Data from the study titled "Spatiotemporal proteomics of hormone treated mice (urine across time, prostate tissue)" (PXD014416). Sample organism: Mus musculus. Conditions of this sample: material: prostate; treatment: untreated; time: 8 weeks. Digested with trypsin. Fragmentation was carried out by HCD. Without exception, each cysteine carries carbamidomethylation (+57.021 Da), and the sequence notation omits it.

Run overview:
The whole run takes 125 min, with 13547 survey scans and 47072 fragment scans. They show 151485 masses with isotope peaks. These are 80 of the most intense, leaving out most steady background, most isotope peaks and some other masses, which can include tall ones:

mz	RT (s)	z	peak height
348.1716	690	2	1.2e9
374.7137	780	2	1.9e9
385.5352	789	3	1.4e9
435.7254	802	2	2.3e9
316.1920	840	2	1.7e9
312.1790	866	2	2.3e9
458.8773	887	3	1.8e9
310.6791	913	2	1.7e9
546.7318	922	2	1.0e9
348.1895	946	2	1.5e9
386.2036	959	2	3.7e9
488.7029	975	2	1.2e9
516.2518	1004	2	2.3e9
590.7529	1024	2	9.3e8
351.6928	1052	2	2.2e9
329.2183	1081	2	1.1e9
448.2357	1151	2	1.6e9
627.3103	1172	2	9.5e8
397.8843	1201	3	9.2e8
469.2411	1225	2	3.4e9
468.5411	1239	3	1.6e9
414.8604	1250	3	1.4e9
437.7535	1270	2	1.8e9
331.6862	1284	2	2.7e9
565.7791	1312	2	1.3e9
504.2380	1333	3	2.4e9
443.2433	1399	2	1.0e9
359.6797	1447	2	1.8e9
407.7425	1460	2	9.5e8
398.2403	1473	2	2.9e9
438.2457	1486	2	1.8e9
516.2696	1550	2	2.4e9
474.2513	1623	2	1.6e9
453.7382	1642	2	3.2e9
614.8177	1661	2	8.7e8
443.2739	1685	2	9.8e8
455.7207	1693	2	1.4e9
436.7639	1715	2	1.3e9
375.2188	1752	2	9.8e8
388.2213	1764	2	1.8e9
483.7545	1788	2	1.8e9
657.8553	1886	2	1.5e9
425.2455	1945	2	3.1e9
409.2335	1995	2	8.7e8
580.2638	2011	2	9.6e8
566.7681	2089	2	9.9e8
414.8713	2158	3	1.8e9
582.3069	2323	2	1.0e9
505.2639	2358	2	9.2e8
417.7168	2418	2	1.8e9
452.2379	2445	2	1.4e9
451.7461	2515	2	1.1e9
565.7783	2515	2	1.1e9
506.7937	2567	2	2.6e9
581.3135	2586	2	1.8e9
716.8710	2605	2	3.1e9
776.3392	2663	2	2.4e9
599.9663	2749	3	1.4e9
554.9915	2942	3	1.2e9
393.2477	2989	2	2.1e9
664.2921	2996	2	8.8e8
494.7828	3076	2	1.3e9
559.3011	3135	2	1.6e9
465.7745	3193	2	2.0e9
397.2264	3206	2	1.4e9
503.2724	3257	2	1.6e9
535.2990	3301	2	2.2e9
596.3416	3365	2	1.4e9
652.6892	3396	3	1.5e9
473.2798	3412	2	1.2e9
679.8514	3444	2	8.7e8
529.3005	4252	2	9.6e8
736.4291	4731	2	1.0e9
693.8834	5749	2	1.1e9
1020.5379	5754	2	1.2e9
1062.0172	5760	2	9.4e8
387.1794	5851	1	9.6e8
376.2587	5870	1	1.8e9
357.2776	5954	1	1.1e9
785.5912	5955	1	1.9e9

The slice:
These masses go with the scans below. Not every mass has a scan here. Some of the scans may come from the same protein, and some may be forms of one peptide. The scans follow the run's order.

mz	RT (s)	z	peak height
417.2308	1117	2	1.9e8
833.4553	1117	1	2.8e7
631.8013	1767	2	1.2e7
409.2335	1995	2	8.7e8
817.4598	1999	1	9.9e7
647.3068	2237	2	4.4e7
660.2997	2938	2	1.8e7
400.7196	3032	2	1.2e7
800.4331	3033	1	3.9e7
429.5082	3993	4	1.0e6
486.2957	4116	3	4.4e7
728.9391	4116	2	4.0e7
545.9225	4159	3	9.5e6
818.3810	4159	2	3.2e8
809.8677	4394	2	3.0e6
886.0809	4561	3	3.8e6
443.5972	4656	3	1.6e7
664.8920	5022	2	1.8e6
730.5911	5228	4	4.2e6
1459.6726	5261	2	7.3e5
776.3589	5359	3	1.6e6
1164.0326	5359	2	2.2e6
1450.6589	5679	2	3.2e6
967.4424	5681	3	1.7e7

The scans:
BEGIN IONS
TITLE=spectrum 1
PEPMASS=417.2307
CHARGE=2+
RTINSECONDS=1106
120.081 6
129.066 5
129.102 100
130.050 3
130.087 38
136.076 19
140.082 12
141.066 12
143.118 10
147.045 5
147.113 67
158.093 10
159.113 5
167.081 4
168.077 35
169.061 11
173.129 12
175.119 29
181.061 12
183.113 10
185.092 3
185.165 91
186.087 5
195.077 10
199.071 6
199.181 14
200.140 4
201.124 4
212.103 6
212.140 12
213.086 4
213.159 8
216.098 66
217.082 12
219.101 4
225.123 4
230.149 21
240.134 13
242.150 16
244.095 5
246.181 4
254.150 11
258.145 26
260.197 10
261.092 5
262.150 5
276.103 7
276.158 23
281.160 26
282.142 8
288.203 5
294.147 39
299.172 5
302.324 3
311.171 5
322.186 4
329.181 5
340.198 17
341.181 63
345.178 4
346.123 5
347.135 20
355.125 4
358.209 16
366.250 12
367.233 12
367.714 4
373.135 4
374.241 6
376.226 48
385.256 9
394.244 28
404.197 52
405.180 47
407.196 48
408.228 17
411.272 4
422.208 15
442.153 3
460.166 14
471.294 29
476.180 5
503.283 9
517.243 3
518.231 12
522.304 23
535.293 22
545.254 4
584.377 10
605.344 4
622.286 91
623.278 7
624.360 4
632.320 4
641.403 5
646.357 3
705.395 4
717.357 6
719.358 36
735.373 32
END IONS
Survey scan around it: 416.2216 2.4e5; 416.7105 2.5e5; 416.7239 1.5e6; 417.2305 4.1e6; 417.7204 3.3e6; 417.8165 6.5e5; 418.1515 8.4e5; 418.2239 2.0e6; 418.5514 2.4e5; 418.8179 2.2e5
Fragment assignments:
147.113: y1
294.147: y2
422.208: y3
535.293: y4
705.395: y6
186.087: b2
299.172: b3
129.102: y1-H2O
130.087: y1-NH3
230.149: y2-CH4SO
358.209: y3-CH4SO
404.197: y3-H2O
405.180: y3-NH3
471.294: y4-CH4SO
584.377: y5-CH4SO
641.403: y6-CH4SO
168.077: b2-H2O
169.061: b2-NH3
281.160: b3-H2O
282.142: b3-NH3
394.244: b4-H2O
522.304: b5-H2O
158.093: a2
408.228: p-H2O²⁺
Best hit: QGLIQM(ox)K
Confidence: almost certain, 99%
Source protein: Protein-glutamine gamma-glutamyltransferase 4 (Tgm4, Q8BZH1)

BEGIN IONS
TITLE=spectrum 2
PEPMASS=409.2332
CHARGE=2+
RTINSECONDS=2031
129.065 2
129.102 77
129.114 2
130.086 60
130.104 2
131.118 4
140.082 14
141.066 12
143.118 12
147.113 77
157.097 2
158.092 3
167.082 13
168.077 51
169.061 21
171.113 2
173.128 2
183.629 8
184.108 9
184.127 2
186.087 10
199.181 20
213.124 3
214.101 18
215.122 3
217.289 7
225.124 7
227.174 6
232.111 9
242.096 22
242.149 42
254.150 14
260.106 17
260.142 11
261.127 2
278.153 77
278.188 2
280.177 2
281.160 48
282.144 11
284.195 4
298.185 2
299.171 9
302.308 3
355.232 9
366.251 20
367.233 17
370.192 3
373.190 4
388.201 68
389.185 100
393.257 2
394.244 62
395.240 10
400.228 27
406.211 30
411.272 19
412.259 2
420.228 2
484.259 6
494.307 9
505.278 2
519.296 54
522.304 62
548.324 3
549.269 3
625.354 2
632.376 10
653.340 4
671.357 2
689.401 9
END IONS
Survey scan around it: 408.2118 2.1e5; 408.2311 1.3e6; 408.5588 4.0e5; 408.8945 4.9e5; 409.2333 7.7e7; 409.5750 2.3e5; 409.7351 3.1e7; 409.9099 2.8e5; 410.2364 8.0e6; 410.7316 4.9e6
Relative to scan 1, the neutral mass is about 16.00 Da lighter. Shared peaks include that scan's b2, b3 and y1. Moved by the same mass: that scan's y2 to 278.153, y3 to 406.211, y4 to 519.296, y6 to 689.401.
Fragment assignments:
147.113: y1
278.153: y2
406.211: y3
519.296: y4
632.376: y5
689.401: y6
186.087: b2
299.171: b3
412.259: b4
671.357: b6
129.102: y1-H2O
130.086: y1-NH3
260.142: y2-H2O
261.127: y2-NH3
388.201: y3-H2O
389.185: y3-NH3
168.077: b2-H2O
169.061: b2-NH3
281.160: b3-H2O
282.144: b3-NH3
394.244: b4-H2O
522.304: b5-H2O
653.340: b6-H2O
158.092: a2
400.228: p-H2O²⁺
143.118: internal GL-CO
171.113: internal GL
199.181: internal LI-CO
227.174: internal LI
232.111: internal QM-CO
242.149: internal IQ
260.106: internal QM
284.195: internal GLI
355.232: internal LIQ
373.190: internal IQM
130.104: y1-H2O M+1
Best hit: QGLIQMK
Confidence: almost certain, 99%
Source protein: Protein-glutamine gamma-glutamyltransferase 4 (Tgm4, Q8BZH1)

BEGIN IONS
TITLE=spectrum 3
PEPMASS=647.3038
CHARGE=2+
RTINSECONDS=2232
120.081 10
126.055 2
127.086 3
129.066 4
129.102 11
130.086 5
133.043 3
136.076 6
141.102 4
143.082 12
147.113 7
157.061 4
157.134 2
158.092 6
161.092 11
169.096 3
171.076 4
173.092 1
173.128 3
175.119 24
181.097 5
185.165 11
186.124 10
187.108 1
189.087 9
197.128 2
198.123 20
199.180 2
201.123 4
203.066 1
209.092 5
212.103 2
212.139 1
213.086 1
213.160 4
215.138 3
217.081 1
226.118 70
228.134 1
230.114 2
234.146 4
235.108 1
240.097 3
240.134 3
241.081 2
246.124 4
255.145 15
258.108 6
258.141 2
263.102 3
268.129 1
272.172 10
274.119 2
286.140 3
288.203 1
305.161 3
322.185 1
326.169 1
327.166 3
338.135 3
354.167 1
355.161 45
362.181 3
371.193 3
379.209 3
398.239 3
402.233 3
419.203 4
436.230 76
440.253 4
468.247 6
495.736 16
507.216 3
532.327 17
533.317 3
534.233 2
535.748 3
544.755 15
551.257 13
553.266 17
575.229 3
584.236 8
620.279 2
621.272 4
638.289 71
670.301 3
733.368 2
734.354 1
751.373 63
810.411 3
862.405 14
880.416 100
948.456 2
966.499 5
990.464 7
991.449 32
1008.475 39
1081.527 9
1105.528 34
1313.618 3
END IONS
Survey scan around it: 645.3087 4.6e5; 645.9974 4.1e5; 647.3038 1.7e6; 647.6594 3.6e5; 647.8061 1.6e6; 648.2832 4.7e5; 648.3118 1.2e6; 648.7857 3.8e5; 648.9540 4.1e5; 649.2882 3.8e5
Fragment assignments:
175.119: y1
322.185: y2
379.209: y3
436.230: y4
551.257: y5
638.289: y6
751.373: y7
880.416: y8
1008.475: y9
1105.528: y10
553.266: y10²⁺
189.087: b2
286.140: b3
158.092: y1-NH3
305.161: y2-NH3
362.181: y3-NH3
419.203: y4-NH3
534.233: y5-NH3
620.279: y6-H2O
733.368: y7-H2O
862.405: y8-H2O
990.464: y9-H2O
991.449: y9-NH3
495.736: y9-H2O²⁺
544.755: y10-NH3²⁺
171.076: b2-H2O
268.129: b3-H2O
161.092: a2
173.128: internal IS-CO
198.123: internal PQ-CO
201.123: internal IS
203.066: internal SD
226.118: internal PQ
230.114: internal QE-CO
240.097: internal QE-H2O
258.108: internal QE
327.166: internal TPQ
355.161: internal PQE
371.193: internal QEI
468.247: internal PQEI
670.301: internal PQEISD
120.081: immonium F
Best hit: STPQEISDGGFR
Confidence: almost certain, 99%
Source protein: Protein-glutamine gamma-glutamyltransferase 4 (Tgm4, Q8BZH1)

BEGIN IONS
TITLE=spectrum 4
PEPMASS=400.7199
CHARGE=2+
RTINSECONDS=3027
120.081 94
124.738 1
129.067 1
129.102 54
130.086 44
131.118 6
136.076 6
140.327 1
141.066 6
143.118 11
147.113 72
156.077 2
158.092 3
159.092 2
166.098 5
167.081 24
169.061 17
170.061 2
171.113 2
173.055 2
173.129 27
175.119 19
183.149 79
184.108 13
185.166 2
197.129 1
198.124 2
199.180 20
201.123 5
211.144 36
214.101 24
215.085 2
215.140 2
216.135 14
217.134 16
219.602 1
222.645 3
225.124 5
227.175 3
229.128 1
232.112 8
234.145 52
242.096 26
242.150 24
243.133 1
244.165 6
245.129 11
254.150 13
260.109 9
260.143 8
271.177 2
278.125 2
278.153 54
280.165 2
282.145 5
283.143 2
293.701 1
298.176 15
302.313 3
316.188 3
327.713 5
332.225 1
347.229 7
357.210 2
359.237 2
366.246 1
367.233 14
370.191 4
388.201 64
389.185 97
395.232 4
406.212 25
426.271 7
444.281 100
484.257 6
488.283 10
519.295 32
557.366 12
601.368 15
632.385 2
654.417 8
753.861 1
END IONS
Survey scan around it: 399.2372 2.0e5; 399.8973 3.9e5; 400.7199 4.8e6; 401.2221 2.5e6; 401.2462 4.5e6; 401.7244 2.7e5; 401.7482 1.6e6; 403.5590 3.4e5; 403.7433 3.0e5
Compared with scan 2, this peptide measures about 17.03 Da lighter. Recurring here: that scan's y1, y2, y3, y4 and y5. Shifted by that mass: that scan's b2 to 169.061, b3 to 282.145, b4 to 395.232.
Fragment assignments:
147.113: y1
278.153: y2
406.212: y3
519.295: y4
632.385: y5
169.061: b2
282.145: b3
395.232: b4
129.102: y1-H2O
130.086: y1-NH3
260.143: y2-H2O
388.201: y3-H2O
389.185: y3-NH3
141.066: a2
254.150: a3
367.233: a4
Best hit: (pyro)-QGLIQMK
Confidence: almost certain, 99%
Source protein: Protein-glutamine gamma-glutamyltransferase 4 (Tgm4, Q8BZH1)
Further peaks fit a co-eluting peptide: FPIPISK, charge 2, m/z 401.25; its peaks: y2 234.145, b2 245.129, y3 347.229, y4 444.281, y5 557.366, y6 654.417

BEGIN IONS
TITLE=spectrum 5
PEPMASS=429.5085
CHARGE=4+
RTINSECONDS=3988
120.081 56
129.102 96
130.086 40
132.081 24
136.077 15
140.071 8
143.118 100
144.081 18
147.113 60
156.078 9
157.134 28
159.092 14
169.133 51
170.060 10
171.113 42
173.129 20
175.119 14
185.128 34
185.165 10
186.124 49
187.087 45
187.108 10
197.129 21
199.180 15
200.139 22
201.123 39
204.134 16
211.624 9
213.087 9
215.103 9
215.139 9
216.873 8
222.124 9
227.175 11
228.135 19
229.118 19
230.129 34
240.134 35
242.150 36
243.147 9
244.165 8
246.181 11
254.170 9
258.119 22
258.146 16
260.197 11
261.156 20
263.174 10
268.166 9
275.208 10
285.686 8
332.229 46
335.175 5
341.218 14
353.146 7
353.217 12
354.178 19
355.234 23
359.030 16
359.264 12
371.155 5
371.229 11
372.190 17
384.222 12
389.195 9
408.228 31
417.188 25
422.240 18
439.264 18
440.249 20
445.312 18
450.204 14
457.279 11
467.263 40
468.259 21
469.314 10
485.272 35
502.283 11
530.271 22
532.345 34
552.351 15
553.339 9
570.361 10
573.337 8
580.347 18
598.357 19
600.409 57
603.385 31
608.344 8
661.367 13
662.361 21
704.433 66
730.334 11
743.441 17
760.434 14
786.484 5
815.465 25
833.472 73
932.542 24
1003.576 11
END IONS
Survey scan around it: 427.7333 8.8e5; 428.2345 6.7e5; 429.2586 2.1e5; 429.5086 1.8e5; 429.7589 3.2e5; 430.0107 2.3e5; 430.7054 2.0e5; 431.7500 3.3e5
Fragment assignments:
147.113: y1
275.208: y2
332.229: y3
445.312: y4
532.345: y5
603.385: y6
704.433: y7
833.472: y8
932.542: y9
1003.576: y10
258.146: b2
372.190: b3
485.272: b4
598.357: b5
129.102: y1-H2O
130.086: y1-NH3
815.465: y8-H2O
240.134: b2-H2O
354.178: b3-H2O
467.263: b4-H2O
580.347: b5-H2O
457.279: a4
570.361: a5
341.218: internal NIL
469.314: internal KNIL
Best hit: EKNILIAVETASLGKK as its M+1 isotope
Confidence: about even, 50%
Next best: EKNILIAVETASIGKK as its M+1 isotope, about even, 50%
The sequence fits with Ile and with Leu.
Source protein: Protein-glutamine gamma-glutamyltransferase 4 (Tgm4, Q8BZH1)

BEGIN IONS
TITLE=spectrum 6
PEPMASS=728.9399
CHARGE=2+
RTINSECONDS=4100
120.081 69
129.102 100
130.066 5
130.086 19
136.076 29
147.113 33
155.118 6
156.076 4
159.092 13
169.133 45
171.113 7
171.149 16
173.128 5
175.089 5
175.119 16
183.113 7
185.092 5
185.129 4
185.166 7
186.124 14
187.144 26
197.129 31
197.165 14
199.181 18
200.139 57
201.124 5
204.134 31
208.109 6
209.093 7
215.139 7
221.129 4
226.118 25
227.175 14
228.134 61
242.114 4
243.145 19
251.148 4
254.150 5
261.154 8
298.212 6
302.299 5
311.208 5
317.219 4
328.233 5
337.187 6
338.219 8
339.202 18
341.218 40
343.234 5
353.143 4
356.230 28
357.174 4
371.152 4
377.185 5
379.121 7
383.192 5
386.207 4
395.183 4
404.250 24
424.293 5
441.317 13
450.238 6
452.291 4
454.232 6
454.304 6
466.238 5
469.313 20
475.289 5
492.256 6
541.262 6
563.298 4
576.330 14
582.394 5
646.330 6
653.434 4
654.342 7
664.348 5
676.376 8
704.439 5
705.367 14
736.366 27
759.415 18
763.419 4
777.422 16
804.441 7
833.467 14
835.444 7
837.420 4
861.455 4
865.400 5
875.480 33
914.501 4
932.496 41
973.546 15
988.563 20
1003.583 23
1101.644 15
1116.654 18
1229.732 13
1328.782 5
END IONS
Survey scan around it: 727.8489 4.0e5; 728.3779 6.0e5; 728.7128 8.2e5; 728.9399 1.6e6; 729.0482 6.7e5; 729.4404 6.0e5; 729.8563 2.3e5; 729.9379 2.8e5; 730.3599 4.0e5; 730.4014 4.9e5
Fragment assignments:
147.113: y1
704.439: y7
833.467: y8
1003.583: y10
1116.654: y11
1229.732: y12
228.134: b2
341.218: b3
454.304: b4
129.102: y1-H2O
130.086: y1-NH3
200.139: a2
298.212: internal LIA
Best hit: NILIAVETASLGKK
Confidence: about even, 45%
Next best: NILIAVETASIGKK, about even, 45%
The sequence fits with Ile and with Leu.
Source protein: Protein-glutamine gamma-glutamyltransferase 4 (Tgm4, Q8BZH1)

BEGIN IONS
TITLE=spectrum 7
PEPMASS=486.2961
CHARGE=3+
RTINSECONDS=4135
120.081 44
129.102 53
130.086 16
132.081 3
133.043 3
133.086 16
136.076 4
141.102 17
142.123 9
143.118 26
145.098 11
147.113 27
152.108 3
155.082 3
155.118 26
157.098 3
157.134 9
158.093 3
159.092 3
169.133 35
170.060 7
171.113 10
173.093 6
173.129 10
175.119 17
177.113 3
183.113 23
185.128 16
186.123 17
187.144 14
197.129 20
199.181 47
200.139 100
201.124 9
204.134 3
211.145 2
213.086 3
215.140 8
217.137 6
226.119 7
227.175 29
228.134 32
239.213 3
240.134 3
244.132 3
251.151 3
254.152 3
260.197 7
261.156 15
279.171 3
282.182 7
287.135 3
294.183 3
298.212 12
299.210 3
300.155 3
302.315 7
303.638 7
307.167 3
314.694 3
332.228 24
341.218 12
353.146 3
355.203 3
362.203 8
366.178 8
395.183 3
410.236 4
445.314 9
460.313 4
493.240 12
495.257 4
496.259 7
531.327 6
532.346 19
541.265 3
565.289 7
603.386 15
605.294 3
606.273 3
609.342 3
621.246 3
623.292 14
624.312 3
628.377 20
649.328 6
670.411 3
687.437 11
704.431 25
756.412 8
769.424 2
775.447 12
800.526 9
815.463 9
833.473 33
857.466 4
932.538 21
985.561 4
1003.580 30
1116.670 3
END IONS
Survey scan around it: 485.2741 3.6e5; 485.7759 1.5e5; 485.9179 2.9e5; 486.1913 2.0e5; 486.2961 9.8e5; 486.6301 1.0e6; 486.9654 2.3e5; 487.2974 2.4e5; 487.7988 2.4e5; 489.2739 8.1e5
Fragment assignments:
147.113: y1
332.228: y3
445.314: y4
532.346: y5
603.386: y6
704.431: y7
833.473: y8
932.538: y9
1003.580: y10
1116.670: y11
228.134: b2
341.218: b3
129.102: y1-H2O
130.086: y1-NH3
815.463: y8-H2O
985.561: y10-H2O
200.139: a2
298.212: internal LIA
299.210: internal LGK
300.155: internal AVE
Best hit: NILIAVETASLGKK
Confidence: about even, 50%
Next best: NILIAVETASIGKK, about even, 50%
The sequence fits with Ile and with Leu.
Source protein: Protein-glutamine gamma-glutamyltransferase 4 (Tgm4, Q8BZH1)

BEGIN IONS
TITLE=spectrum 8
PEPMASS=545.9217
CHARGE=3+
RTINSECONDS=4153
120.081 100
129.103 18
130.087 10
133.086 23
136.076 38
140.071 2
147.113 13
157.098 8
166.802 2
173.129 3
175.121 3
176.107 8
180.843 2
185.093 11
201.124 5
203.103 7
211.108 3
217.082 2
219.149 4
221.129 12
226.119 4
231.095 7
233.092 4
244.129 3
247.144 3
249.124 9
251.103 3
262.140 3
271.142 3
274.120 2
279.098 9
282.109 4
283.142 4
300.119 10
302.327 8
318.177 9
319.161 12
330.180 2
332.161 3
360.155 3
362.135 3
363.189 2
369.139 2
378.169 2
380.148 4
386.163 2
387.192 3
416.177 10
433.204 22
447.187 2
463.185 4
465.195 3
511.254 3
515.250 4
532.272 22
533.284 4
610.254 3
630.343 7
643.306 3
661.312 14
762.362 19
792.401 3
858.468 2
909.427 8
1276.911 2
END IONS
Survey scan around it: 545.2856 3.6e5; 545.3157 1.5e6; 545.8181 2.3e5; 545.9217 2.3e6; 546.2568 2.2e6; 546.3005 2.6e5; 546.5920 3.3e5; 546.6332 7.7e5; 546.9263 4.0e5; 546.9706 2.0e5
Fragment assignments:
147.113: y1
262.140: y2
319.161: y3
433.204: y4
532.272: y5
661.312: y6
762.362: y7
909.427: y8
279.098: b2
380.148: b3
129.103: y1-H2O
130.087: y1-NH3
244.129: y2-H2O
416.177: y4-NH3
515.250: y5-NH3
643.306: y6-H2O
362.135: b3-H2O
463.185: b4-H2O
610.254: b5-H2O
251.103: a2
185.093: internal TT-H2O
203.103: internal TT
217.082: internal DT
219.149: internal FV-CO
221.129: internal TF-CO
231.095: internal TE
247.144: internal FV
249.124: internal TF
271.142: internal VNG
360.155: internal FTE-H2O
378.169: internal FTE
465.195: internal DTTF
120.081: immonium F
136.076: immonium Y
Best hit: YDTTFVFTEVNGDK
Confidence: almost certain, 99%
Source protein: Protein-glutamine gamma-glutamyltransferase 4 (Tgm4, Q8BZH1)

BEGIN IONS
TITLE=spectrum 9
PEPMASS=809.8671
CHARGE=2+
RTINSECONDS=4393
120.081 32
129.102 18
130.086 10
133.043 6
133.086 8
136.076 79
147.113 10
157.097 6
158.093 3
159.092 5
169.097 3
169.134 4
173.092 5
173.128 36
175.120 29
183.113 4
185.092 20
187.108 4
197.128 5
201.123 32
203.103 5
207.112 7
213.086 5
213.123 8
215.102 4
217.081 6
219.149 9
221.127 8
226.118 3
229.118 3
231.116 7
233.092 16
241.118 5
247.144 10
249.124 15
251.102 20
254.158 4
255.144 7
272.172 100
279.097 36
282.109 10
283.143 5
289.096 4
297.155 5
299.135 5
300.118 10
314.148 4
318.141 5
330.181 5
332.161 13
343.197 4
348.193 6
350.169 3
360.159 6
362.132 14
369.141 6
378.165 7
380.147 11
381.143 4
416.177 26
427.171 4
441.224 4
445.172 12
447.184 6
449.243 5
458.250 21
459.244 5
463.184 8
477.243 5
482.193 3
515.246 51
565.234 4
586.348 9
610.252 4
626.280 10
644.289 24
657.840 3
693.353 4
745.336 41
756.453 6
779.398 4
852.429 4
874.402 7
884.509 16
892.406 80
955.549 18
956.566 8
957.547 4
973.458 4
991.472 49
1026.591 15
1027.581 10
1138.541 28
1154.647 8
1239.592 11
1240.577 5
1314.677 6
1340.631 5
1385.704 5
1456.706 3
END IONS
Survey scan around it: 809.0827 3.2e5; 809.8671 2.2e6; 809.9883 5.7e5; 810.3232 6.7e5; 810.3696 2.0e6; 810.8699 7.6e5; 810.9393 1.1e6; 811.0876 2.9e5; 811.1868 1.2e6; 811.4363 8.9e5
Against scan 8, the neutral mass is about 17.02 Da lighter. Recurring here: that scan's b2, b3 and y1. Shifted by that mass: that scan's y4 to 416.177, y5 to 515.246, y6 to 644.289, y7 to 745.336, y8 to 892.406.
Fragment assignments:
147.113: y1
416.177: y4
515.246: y5
644.289: y6
745.336: y7
892.406: y8
991.472: y9
1138.541: y10
1239.592: y11
1340.631: y12
279.097: b2
380.147: b3
874.402: b7
129.102: y1-H2O
130.086: y1-NH3
626.280: y6-H2O
973.458: y9-H2O
362.132: b3-H2O
463.184: b4-H2O
610.252: b5-H2O
251.102: a2
185.092: internal TT-H2O
201.123: internal EV-CO
203.103: internal TT
217.081: internal DT
219.149: internal FV-CO
221.127: internal TF-CO
229.118: internal EV
247.144: internal FV
249.124: internal TF
330.181: internal TFV-H2O
332.161: internal TTF-H2O
348.193: internal TFV
350.169: internal TTF
369.141: internal VN(-nh3)GD
378.165: internal FTE
449.243: internal TTFV
120.081: immonium F
136.076: immonium Y
Best hit: YDTTFVFTEVN(-nh3)GDK
Confidence: more likely than not, 70%
Source protein: Protein-glutamine gamma-glutamyltransferase 4 (Tgm4, Q8BZH1), if the peptide is right

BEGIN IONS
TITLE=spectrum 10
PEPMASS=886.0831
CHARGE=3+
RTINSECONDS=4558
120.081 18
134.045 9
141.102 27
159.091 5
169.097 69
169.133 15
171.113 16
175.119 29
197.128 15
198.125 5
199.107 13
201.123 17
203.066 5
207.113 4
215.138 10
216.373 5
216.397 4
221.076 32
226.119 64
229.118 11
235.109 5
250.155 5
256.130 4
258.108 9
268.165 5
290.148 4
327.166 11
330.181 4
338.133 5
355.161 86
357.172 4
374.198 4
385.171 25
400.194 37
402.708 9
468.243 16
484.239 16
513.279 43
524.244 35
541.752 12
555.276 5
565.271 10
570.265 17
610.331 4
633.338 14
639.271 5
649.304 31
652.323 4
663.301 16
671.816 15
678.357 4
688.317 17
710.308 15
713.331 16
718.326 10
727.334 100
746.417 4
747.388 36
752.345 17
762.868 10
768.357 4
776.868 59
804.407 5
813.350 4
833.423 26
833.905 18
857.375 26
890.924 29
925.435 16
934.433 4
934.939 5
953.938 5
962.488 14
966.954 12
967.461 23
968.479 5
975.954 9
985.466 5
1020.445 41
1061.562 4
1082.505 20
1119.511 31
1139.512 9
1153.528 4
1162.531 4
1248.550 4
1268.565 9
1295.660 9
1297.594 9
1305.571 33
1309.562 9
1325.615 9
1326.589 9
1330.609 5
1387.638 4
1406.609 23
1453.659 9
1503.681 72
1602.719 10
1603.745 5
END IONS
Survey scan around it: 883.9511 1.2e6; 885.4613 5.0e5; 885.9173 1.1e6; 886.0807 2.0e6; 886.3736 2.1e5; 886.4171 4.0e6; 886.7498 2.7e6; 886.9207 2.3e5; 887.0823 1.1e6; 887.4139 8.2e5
Fragment assignments:
134.045: y1
221.076: y2
688.317: y6
400.194: b3
513.279: b4
610.331: b5
747.388: b6
374.198: b6²⁺
804.407: b7
402.708: b7²⁺
967.461: b8
484.239: b8²⁺
1082.505: b9
541.752: b9²⁺
1139.512: b10
570.265: b10²⁺
1325.615: b11
663.301: b11²⁺
1453.659: b12
727.334: b12²⁺
776.868: b13²⁺
833.423: b14²⁺
890.924: b15²⁺
934.433: b16²⁺
203.066: y2-H2O
718.326: b12-H2O²⁺
768.357: b13-NH3²⁺
925.435: b16-H2O²⁺
975.954: b17-H2O²⁺
1153.528: b20-NH3²⁺
327.166: internal TPQ
355.161: internal PQE
468.243: internal PQEI
555.276: internal PQEIS
159.091: immonium W
934.939: b16²⁺ M+1
Best hit: RQDLPHGYDGWQVLDSTPQEISD
Confidence: almost certain, 99%
Source protein: Protein-glutamine gamma-glutamyltransferase 4 (Tgm4, Q8BZH1)

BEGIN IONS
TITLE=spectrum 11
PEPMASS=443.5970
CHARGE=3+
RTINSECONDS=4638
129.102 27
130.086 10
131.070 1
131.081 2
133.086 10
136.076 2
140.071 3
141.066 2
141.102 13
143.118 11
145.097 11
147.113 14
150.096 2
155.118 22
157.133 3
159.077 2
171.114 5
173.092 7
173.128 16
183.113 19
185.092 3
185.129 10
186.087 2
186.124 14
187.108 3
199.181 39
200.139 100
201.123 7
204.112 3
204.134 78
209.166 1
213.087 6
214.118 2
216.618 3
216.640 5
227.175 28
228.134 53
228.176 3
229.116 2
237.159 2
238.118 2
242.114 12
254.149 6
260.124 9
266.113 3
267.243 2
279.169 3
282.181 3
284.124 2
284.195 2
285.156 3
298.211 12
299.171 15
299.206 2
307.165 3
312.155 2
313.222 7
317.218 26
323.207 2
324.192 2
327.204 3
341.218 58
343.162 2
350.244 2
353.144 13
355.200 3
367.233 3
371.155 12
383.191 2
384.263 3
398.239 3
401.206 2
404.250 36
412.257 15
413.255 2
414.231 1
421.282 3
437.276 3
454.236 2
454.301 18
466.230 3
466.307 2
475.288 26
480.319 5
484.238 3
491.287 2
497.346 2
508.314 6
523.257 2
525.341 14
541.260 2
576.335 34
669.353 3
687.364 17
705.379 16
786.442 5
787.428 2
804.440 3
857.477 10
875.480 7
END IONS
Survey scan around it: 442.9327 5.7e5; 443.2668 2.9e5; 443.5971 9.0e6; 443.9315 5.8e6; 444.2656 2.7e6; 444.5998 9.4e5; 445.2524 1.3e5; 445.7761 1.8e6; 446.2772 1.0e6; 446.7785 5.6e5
Fragment assignments:
147.113: y1
204.134: y2
317.218: y3
404.250: y4
475.288: y5
576.335: y6
705.379: y7
804.440: y8
875.480: y9
228.134: b2
341.218: b3
454.301: b4
525.341: b5
129.102: y1-H2O
130.086: y1-NH3
186.124: y2-H2O
187.108: y2-NH3
299.206: y3-H2O
687.364: y7-H2O
786.442: y8-H2O
857.477: y9-H2O
323.207: b3-H2O
324.192: b3-NH3
437.276: b4-NH3
508.314: b5-NH3
200.139: a2
313.222: a3
497.346: a5
131.081: internal AS-CO
141.066: internal AS-H2O
143.118: internal AV-CO
145.097: internal TA-CO
157.133: internal IA-CO
159.077: internal AS
171.114: internal AV
173.092: internal TA
173.128: internal SL-CO
183.113: internal SL-H2O
185.129: internal IA
199.181: internal IL-CO
201.123: internal SL
227.175: internal IL
229.116: internal VE
242.114: internal TAS-H2O
260.124: internal TAS
284.195: internal IAV
298.211: internal LIA
Best hit: NILIAVETASLGK
Confidence: about even, 50%
Next best: NILIAVETASIGK, about even, 50%
The sequence fits with Ile and with Leu.
Source protein: Protein-glutamine gamma-glutamyltransferase 4 (Tgm4, Q8BZH1)

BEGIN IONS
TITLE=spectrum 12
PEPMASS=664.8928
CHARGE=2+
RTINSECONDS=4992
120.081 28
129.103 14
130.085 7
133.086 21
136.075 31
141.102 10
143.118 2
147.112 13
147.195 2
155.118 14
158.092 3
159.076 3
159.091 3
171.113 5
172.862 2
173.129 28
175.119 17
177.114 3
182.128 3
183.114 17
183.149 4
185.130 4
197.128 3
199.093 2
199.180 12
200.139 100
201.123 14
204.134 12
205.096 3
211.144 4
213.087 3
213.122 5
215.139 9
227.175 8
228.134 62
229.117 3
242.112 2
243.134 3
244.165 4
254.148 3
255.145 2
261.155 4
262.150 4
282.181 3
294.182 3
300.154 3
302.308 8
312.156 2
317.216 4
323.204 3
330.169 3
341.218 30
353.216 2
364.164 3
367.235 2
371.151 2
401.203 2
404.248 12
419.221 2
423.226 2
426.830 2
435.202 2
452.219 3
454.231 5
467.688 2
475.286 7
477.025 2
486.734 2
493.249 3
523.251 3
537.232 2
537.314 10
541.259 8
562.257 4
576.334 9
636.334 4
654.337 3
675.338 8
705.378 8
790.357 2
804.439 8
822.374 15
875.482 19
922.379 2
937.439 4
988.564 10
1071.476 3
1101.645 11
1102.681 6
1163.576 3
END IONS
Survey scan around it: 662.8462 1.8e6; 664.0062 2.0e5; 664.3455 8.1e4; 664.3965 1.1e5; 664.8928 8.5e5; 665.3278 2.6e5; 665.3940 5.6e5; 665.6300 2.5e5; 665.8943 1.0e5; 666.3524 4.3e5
Fragment assignments:
147.112: y1
204.134: y2
317.216: y3
404.248: y4
475.286: y5
576.334: y6
705.378: y7
804.439: y8
875.482: y9
988.564: y10
1101.645: y11
228.134: b2
341.218: b3
129.103: y1-H2O
130.085: y1-NH3
323.204: b3-H2O
200.139: a2
143.118: internal AV-CO
159.076: internal AS
171.113: internal AV
173.129: internal SL-CO
183.114: internal SL-H2O
185.130: internal IA
199.180: internal IL-CO
201.123: internal SL
227.175: internal IL
229.117: internal VE
300.154: internal AVE
401.203: internal AVET
Best hit: NILIAVETASLGK
Confidence: about even, 50%
Next best: NILIAVETASIGK, about even, 50%
The sequence fits with Ile and with Leu.
Source protein: Protein-glutamine gamma-glutamyltransferase 4 (Tgm4, Q8BZH1)

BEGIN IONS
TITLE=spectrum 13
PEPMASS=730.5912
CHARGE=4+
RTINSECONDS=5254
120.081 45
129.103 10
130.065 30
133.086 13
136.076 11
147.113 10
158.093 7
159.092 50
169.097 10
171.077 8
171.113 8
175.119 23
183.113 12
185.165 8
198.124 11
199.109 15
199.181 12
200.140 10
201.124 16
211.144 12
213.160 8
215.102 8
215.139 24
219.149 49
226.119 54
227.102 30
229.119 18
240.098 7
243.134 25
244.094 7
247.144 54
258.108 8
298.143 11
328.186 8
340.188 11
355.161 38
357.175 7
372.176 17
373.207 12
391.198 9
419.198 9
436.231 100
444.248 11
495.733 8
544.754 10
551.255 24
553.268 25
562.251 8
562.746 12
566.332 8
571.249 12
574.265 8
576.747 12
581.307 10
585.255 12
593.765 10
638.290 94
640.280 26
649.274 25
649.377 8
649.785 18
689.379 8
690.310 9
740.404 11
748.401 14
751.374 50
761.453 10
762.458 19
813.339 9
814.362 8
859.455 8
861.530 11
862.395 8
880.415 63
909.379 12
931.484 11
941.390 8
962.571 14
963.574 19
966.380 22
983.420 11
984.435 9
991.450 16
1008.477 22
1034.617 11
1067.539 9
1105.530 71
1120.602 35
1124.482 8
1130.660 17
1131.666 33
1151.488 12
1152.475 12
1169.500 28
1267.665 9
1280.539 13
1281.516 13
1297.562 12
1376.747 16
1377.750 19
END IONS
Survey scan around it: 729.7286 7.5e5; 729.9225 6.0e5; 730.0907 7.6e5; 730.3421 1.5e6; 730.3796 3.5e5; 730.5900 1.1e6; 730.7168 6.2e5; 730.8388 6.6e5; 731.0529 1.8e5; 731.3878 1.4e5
Fragment assignments:
175.119: y1
436.231: y4
551.255: y5
638.290: y6
751.374: y7
880.415: y8
1008.477: y9
1105.530: y10
553.268: y10²⁺
244.094: b2
357.175: b3
983.420: b9
1169.500: b10
585.255: b10²⁺
1297.562: b11
158.093: y1-NH3
991.450: y9-NH3
495.733: y9-H2O²⁺
544.754: y10-NH3²⁺
574.265: b5-NH3
909.379: b8-NH3
1151.488: b10-H2O
1152.475: b10-NH3
576.747: b10-NH3²⁺
1280.539: b11-NH3
640.280: b11-H2O²⁺
690.310: b12-NH3²⁺
171.113: internal TP-CO
183.113: internal IS-H2O
185.165: internal VL-CO
198.124: internal PQ-CO
199.109: internal TP
201.124: internal IS
211.144: internal LP
213.160: internal VL
215.139: internal EI-CO
226.119: internal PQ
229.119: internal DL
240.098: internal QE-H2O
243.134: internal EI
258.108: internal QE
328.186: internal VLD
355.161: internal PQE
120.081: immonium F
136.076: immonium Y
159.092: immonium W
Best hit: QDLPHGYDGWQVLDSTPQEISDGGFR as its M+2 isotope
Confidence: almost certain, 99%
Source protein: Protein-glutamine gamma-glutamyltransferase 4 (Tgm4, Q8BZH1)

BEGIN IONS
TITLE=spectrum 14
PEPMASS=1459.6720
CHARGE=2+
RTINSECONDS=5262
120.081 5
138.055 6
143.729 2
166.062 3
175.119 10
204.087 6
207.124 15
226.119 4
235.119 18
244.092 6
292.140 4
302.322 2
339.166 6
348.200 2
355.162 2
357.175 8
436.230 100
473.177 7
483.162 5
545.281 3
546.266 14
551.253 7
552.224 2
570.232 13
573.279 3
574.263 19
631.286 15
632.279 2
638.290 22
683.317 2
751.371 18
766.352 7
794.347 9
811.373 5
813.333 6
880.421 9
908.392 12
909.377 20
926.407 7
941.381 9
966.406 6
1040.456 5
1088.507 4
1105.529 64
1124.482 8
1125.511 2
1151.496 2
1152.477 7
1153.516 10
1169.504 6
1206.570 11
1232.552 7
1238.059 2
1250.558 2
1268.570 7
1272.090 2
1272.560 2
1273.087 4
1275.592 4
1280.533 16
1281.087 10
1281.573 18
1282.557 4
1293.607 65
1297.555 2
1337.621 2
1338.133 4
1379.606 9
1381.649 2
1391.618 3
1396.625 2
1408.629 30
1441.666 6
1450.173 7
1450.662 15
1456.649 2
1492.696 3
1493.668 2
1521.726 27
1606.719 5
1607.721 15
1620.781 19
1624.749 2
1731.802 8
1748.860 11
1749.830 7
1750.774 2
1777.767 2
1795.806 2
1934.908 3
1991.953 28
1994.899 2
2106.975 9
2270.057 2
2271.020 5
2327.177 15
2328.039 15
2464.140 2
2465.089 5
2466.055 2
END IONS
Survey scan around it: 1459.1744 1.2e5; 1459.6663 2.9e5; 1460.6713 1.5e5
Fragment assignments:
175.119: y1
436.230: y4
551.253: y5
638.290: y6
751.371: y7
880.421: y8
1105.529: y10
1206.570: y11
1293.607: y12
1408.629: y13
1521.726: y14
1620.781: y15
1748.860: y16
1934.908: y17
1991.953: y18
2106.975: y19
2270.057: y20
2464.140: y22
1232.552: y22²⁺
1281.087: y23²⁺
1337.621: y24²⁺
244.092: b2
357.175: b3
811.373: b7
926.407: b8
1169.504: b10
1297.555: b11
1396.625: b12
1624.749: b14
1088.507: y10-NH3
1275.592: y12-H2O
1391.618: y13-NH3
1731.802: y16-NH3
1272.090: y23-H2O²⁺
1272.560: y23-NH3²⁺
339.166: b3-H2O
573.279: b5-H2O
574.263: b5-NH3
631.286: b6-NH3
794.347: b7-NH3
908.392: b8-H2O
909.377: b8-NH3
966.406: b9-NH3
1151.496: b10-H2O
1152.477: b10-NH3
1280.533: b11-NH3
1379.606: b12-NH3
1492.696: b13-NH3
1606.719: b14-H2O
1607.721: b14-NH3
1795.806: b16-NH3
2465.089: b22-NH3
1450.173: p-H2O²⁺
1450.662: p-NH3²⁺
207.124: internal PH-CO
226.119: internal PQ
235.119: internal PH
292.140: internal PHG
348.200: internal LPH
355.162: internal PQE
473.177: internal HGYD
570.232: internal PHGYD
120.081: immonium F
1338.133: y24²⁺ M+1
Best hit: QDLPHGYDGWQVLDSTPQEISDGGFR as its M+1 isotope
Confidence: almost certain, 99%
Source protein: Protein-glutamine gamma-glutamyltransferase 4 (Tgm4, Q8BZH1)

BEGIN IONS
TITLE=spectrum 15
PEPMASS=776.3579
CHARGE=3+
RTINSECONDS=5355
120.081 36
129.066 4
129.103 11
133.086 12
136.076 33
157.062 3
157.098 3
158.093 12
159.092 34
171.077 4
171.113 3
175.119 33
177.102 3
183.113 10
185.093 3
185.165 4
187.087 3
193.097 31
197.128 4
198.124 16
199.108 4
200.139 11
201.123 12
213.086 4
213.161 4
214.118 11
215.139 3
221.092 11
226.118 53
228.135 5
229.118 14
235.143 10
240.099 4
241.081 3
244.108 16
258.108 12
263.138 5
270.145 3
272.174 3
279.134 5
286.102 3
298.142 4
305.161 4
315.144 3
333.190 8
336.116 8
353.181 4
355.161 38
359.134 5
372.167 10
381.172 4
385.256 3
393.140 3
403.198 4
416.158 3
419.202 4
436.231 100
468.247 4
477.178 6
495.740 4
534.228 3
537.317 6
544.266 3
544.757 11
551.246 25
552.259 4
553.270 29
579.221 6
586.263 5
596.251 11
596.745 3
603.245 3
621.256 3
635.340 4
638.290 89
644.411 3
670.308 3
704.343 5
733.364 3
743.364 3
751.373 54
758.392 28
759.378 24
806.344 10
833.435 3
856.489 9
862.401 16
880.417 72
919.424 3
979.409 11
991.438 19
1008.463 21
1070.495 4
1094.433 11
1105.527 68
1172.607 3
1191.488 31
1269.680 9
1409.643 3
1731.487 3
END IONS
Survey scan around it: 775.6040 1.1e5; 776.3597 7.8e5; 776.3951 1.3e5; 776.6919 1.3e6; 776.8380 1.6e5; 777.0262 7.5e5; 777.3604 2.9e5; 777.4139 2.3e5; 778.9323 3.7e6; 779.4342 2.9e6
Relative to scan 3, this peptide measures about 1033.46 Da heavier. The peaks in common include scan 3's y1, y4, y6, y7, y8, y10 and y10²⁺.
Fragment assignments:
175.119: y1
436.231: y4
638.290: y6
751.373: y7
880.417: y8
1105.527: y10
553.270: y10²⁺
221.092: b2
336.116: b3
393.140: b4
579.221: b5
806.344: b7
919.424: b8
158.093: y1-NH3
305.161: y2-NH3
419.202: y4-NH3
534.228: y5-NH3
733.364: y7-H2O
862.401: y8-H2O
495.740: y9-H2O²⁺
544.266: y10-H2O²⁺
544.757: y10-NH3²⁺
193.097: a2
171.113: internal TP-CO
183.113: internal IS-H2O
185.165: internal VL-CO
198.124: internal PQ-CO
199.108: internal TP
200.139: internal QV-CO
201.123: internal IS
213.161: internal VL
226.118: internal PQ
228.135: internal QV
229.118: internal LD
240.099: internal QE-H2O
244.108: internal GW
258.108: internal QE
315.144: internal WQ
355.161: internal PQE
359.134: internal DGW
372.167: internal GWQ
468.247: internal PQEI
670.308: internal PQEISD
120.081: immonium F
136.076: immonium Y
159.092: immonium W
Best hit: GYDGWQVLDSTPQEISDGGFR
Confidence: almost certain, 99%
Source protein: Protein-glutamine gamma-glutamyltransferase 4 (Tgm4, Q8BZH1)

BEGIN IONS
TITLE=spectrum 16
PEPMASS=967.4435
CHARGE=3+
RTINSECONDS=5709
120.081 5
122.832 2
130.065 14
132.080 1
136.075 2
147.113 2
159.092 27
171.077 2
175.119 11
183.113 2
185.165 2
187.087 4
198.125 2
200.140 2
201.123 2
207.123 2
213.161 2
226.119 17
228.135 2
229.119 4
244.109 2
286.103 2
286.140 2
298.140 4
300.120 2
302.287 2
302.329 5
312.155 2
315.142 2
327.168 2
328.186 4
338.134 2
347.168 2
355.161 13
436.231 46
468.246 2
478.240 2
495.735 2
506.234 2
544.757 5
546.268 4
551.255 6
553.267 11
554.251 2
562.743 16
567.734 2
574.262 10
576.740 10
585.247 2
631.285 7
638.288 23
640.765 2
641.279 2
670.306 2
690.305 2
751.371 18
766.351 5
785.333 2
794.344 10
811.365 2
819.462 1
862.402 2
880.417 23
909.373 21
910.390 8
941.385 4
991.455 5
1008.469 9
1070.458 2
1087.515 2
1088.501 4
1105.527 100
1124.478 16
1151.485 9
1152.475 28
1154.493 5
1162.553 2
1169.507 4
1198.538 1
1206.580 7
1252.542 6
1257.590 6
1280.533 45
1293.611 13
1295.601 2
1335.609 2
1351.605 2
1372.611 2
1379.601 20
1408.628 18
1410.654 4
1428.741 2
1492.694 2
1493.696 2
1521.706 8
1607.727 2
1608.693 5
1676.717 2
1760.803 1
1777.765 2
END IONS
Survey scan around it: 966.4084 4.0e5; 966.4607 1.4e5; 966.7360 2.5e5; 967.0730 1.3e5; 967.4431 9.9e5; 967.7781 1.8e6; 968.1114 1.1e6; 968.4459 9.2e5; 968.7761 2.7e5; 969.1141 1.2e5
Against scan 15, this peptide measures about 573.26 Da heavier. The peaks in common include that scan's y1, y4, y6, y7, y8, y10 and y10²⁺. Shifted by that mass: scan 15's b2 to 794.344 (b7 here), b3 to 909.373 (b8 here), b5 to 1152.475 (b10 here), b7 to 1379.601 (b12 here), b8 to 1492.694 (b13 here).
Fragment assignments:
175.119: y1
436.231: y4
551.255: y5
638.288: y6
751.371: y7
880.417: y8
1008.469: y9
1105.527: y10
553.267: y10²⁺
1206.580: y11
1293.611: y12
1408.628: y13
1521.706: y14
574.262: b5
631.285: b6
794.344: b7
909.373: b8
1152.475: b10
576.740: b10²⁺
1280.533: b11
640.765: b11²⁺
1379.601: b12
690.305: b12²⁺
1492.694: b13
1607.727: b14
862.402: y8-H2O
991.455: y9-NH3
495.735: y9-H2O²⁺
1087.515: y10-H2O
1088.501: y10-NH3
544.757: y10-NH3²⁺
567.734: b10-H2O²⁺
1676.717: b15-H2O
1777.765: b16-H2O
1252.542: b23-H2O²⁺
312.155: a3
546.268: a5
766.351: a7
1124.478: a10
1351.605: a12
183.113: internal IS-H2O
185.165: internal VL-CO
198.125: internal PQ-CO
200.140: internal QV-CO
201.123: internal IS
213.161: internal VL
226.119: internal PQ
228.135: internal QV
229.119: internal DL
244.109: internal GW
286.140: internal STP
315.142: internal WQ
327.168: internal TPQ
328.186: internal VLD
355.161: internal PQE
468.246: internal PQEI
670.306: internal PQEISD
120.081: immonium F
136.075: immonium Y
159.092: immonium W
1493.696: b13 M+1
Best hit: (pyro)-QDLPHGYDGWQVLDSTPQEISDGGFR
Confidence: almost certain, 99%
Source protein: Protein-glutamine gamma-glutamyltransferase 4 (Tgm4, Q8BZH1)

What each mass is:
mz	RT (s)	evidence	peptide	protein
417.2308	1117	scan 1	QGLIQM(ox)K	Tgm4
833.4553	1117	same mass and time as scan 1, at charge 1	QGLIQM(ox)K	Tgm4
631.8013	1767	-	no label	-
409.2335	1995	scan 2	QGLIQMK	Tgm4
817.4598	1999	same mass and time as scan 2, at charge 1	QGLIQMK	Tgm4
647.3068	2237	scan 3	STPQEISDGGFR	Tgm4
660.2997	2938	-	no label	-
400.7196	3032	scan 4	(pyro)-QGLIQMK	Tgm4
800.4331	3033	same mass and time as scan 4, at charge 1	(pyro)-QGLIQMK	Tgm4
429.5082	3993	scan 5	EKNILIAVETASLGKK as its M+1 isotope (I or L uncertain)	Tgm4
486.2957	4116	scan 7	NILIAVETASLGKK (I or L uncertain)	Tgm4
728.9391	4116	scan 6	NILIAVETASLGKK (I or L uncertain)	Tgm4
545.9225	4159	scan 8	YDTTFVFTEVNGDK	Tgm4
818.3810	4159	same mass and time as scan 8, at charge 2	YDTTFVFTEVNGDK	Tgm4
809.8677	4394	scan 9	YDTTFVFTEVN(-nh3)GDK (uncertain)	Tgm4, if the peptide is right
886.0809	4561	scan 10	RQDLPHGYDGWQVLDSTPQEISD	Tgm4
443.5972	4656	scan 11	NILIAVETASLGK (I or L uncertain)	Tgm4
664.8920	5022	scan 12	NILIAVETASLGK (I or L uncertain)	Tgm4
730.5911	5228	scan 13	QDLPHGYDGWQVLDSTPQEISDGGFR as its M+2 isotope	Tgm4
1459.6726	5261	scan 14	QDLPHGYDGWQVLDSTPQEISDGGFR as its M+1 isotope	Tgm4
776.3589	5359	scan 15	GYDGWQVLDSTPQEISDGGFR	Tgm4
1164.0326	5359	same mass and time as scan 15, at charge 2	GYDGWQVLDSTPQEISDGGFR	Tgm4
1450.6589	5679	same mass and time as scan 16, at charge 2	(pyro)-QDLPHGYDGWQVLDSTPQEISDGGFR	Tgm4
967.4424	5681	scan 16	(pyro)-QDLPHGYDGWQVLDSTPQEISDGGFR	Tgm4

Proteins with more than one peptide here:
- Scans 1, 2, 3, 4, 5, 6, 7, 8, 10, 11, 12, 13, 14, 15 and 16: 9 peptides of Protein-glutamine gamma-glutamyltransferase 4 (Tgm4, Q8BZH1). These scans cover residues 323-349, 360-380 and 392-407 of its 670 residues. Scan 9 may belong here too.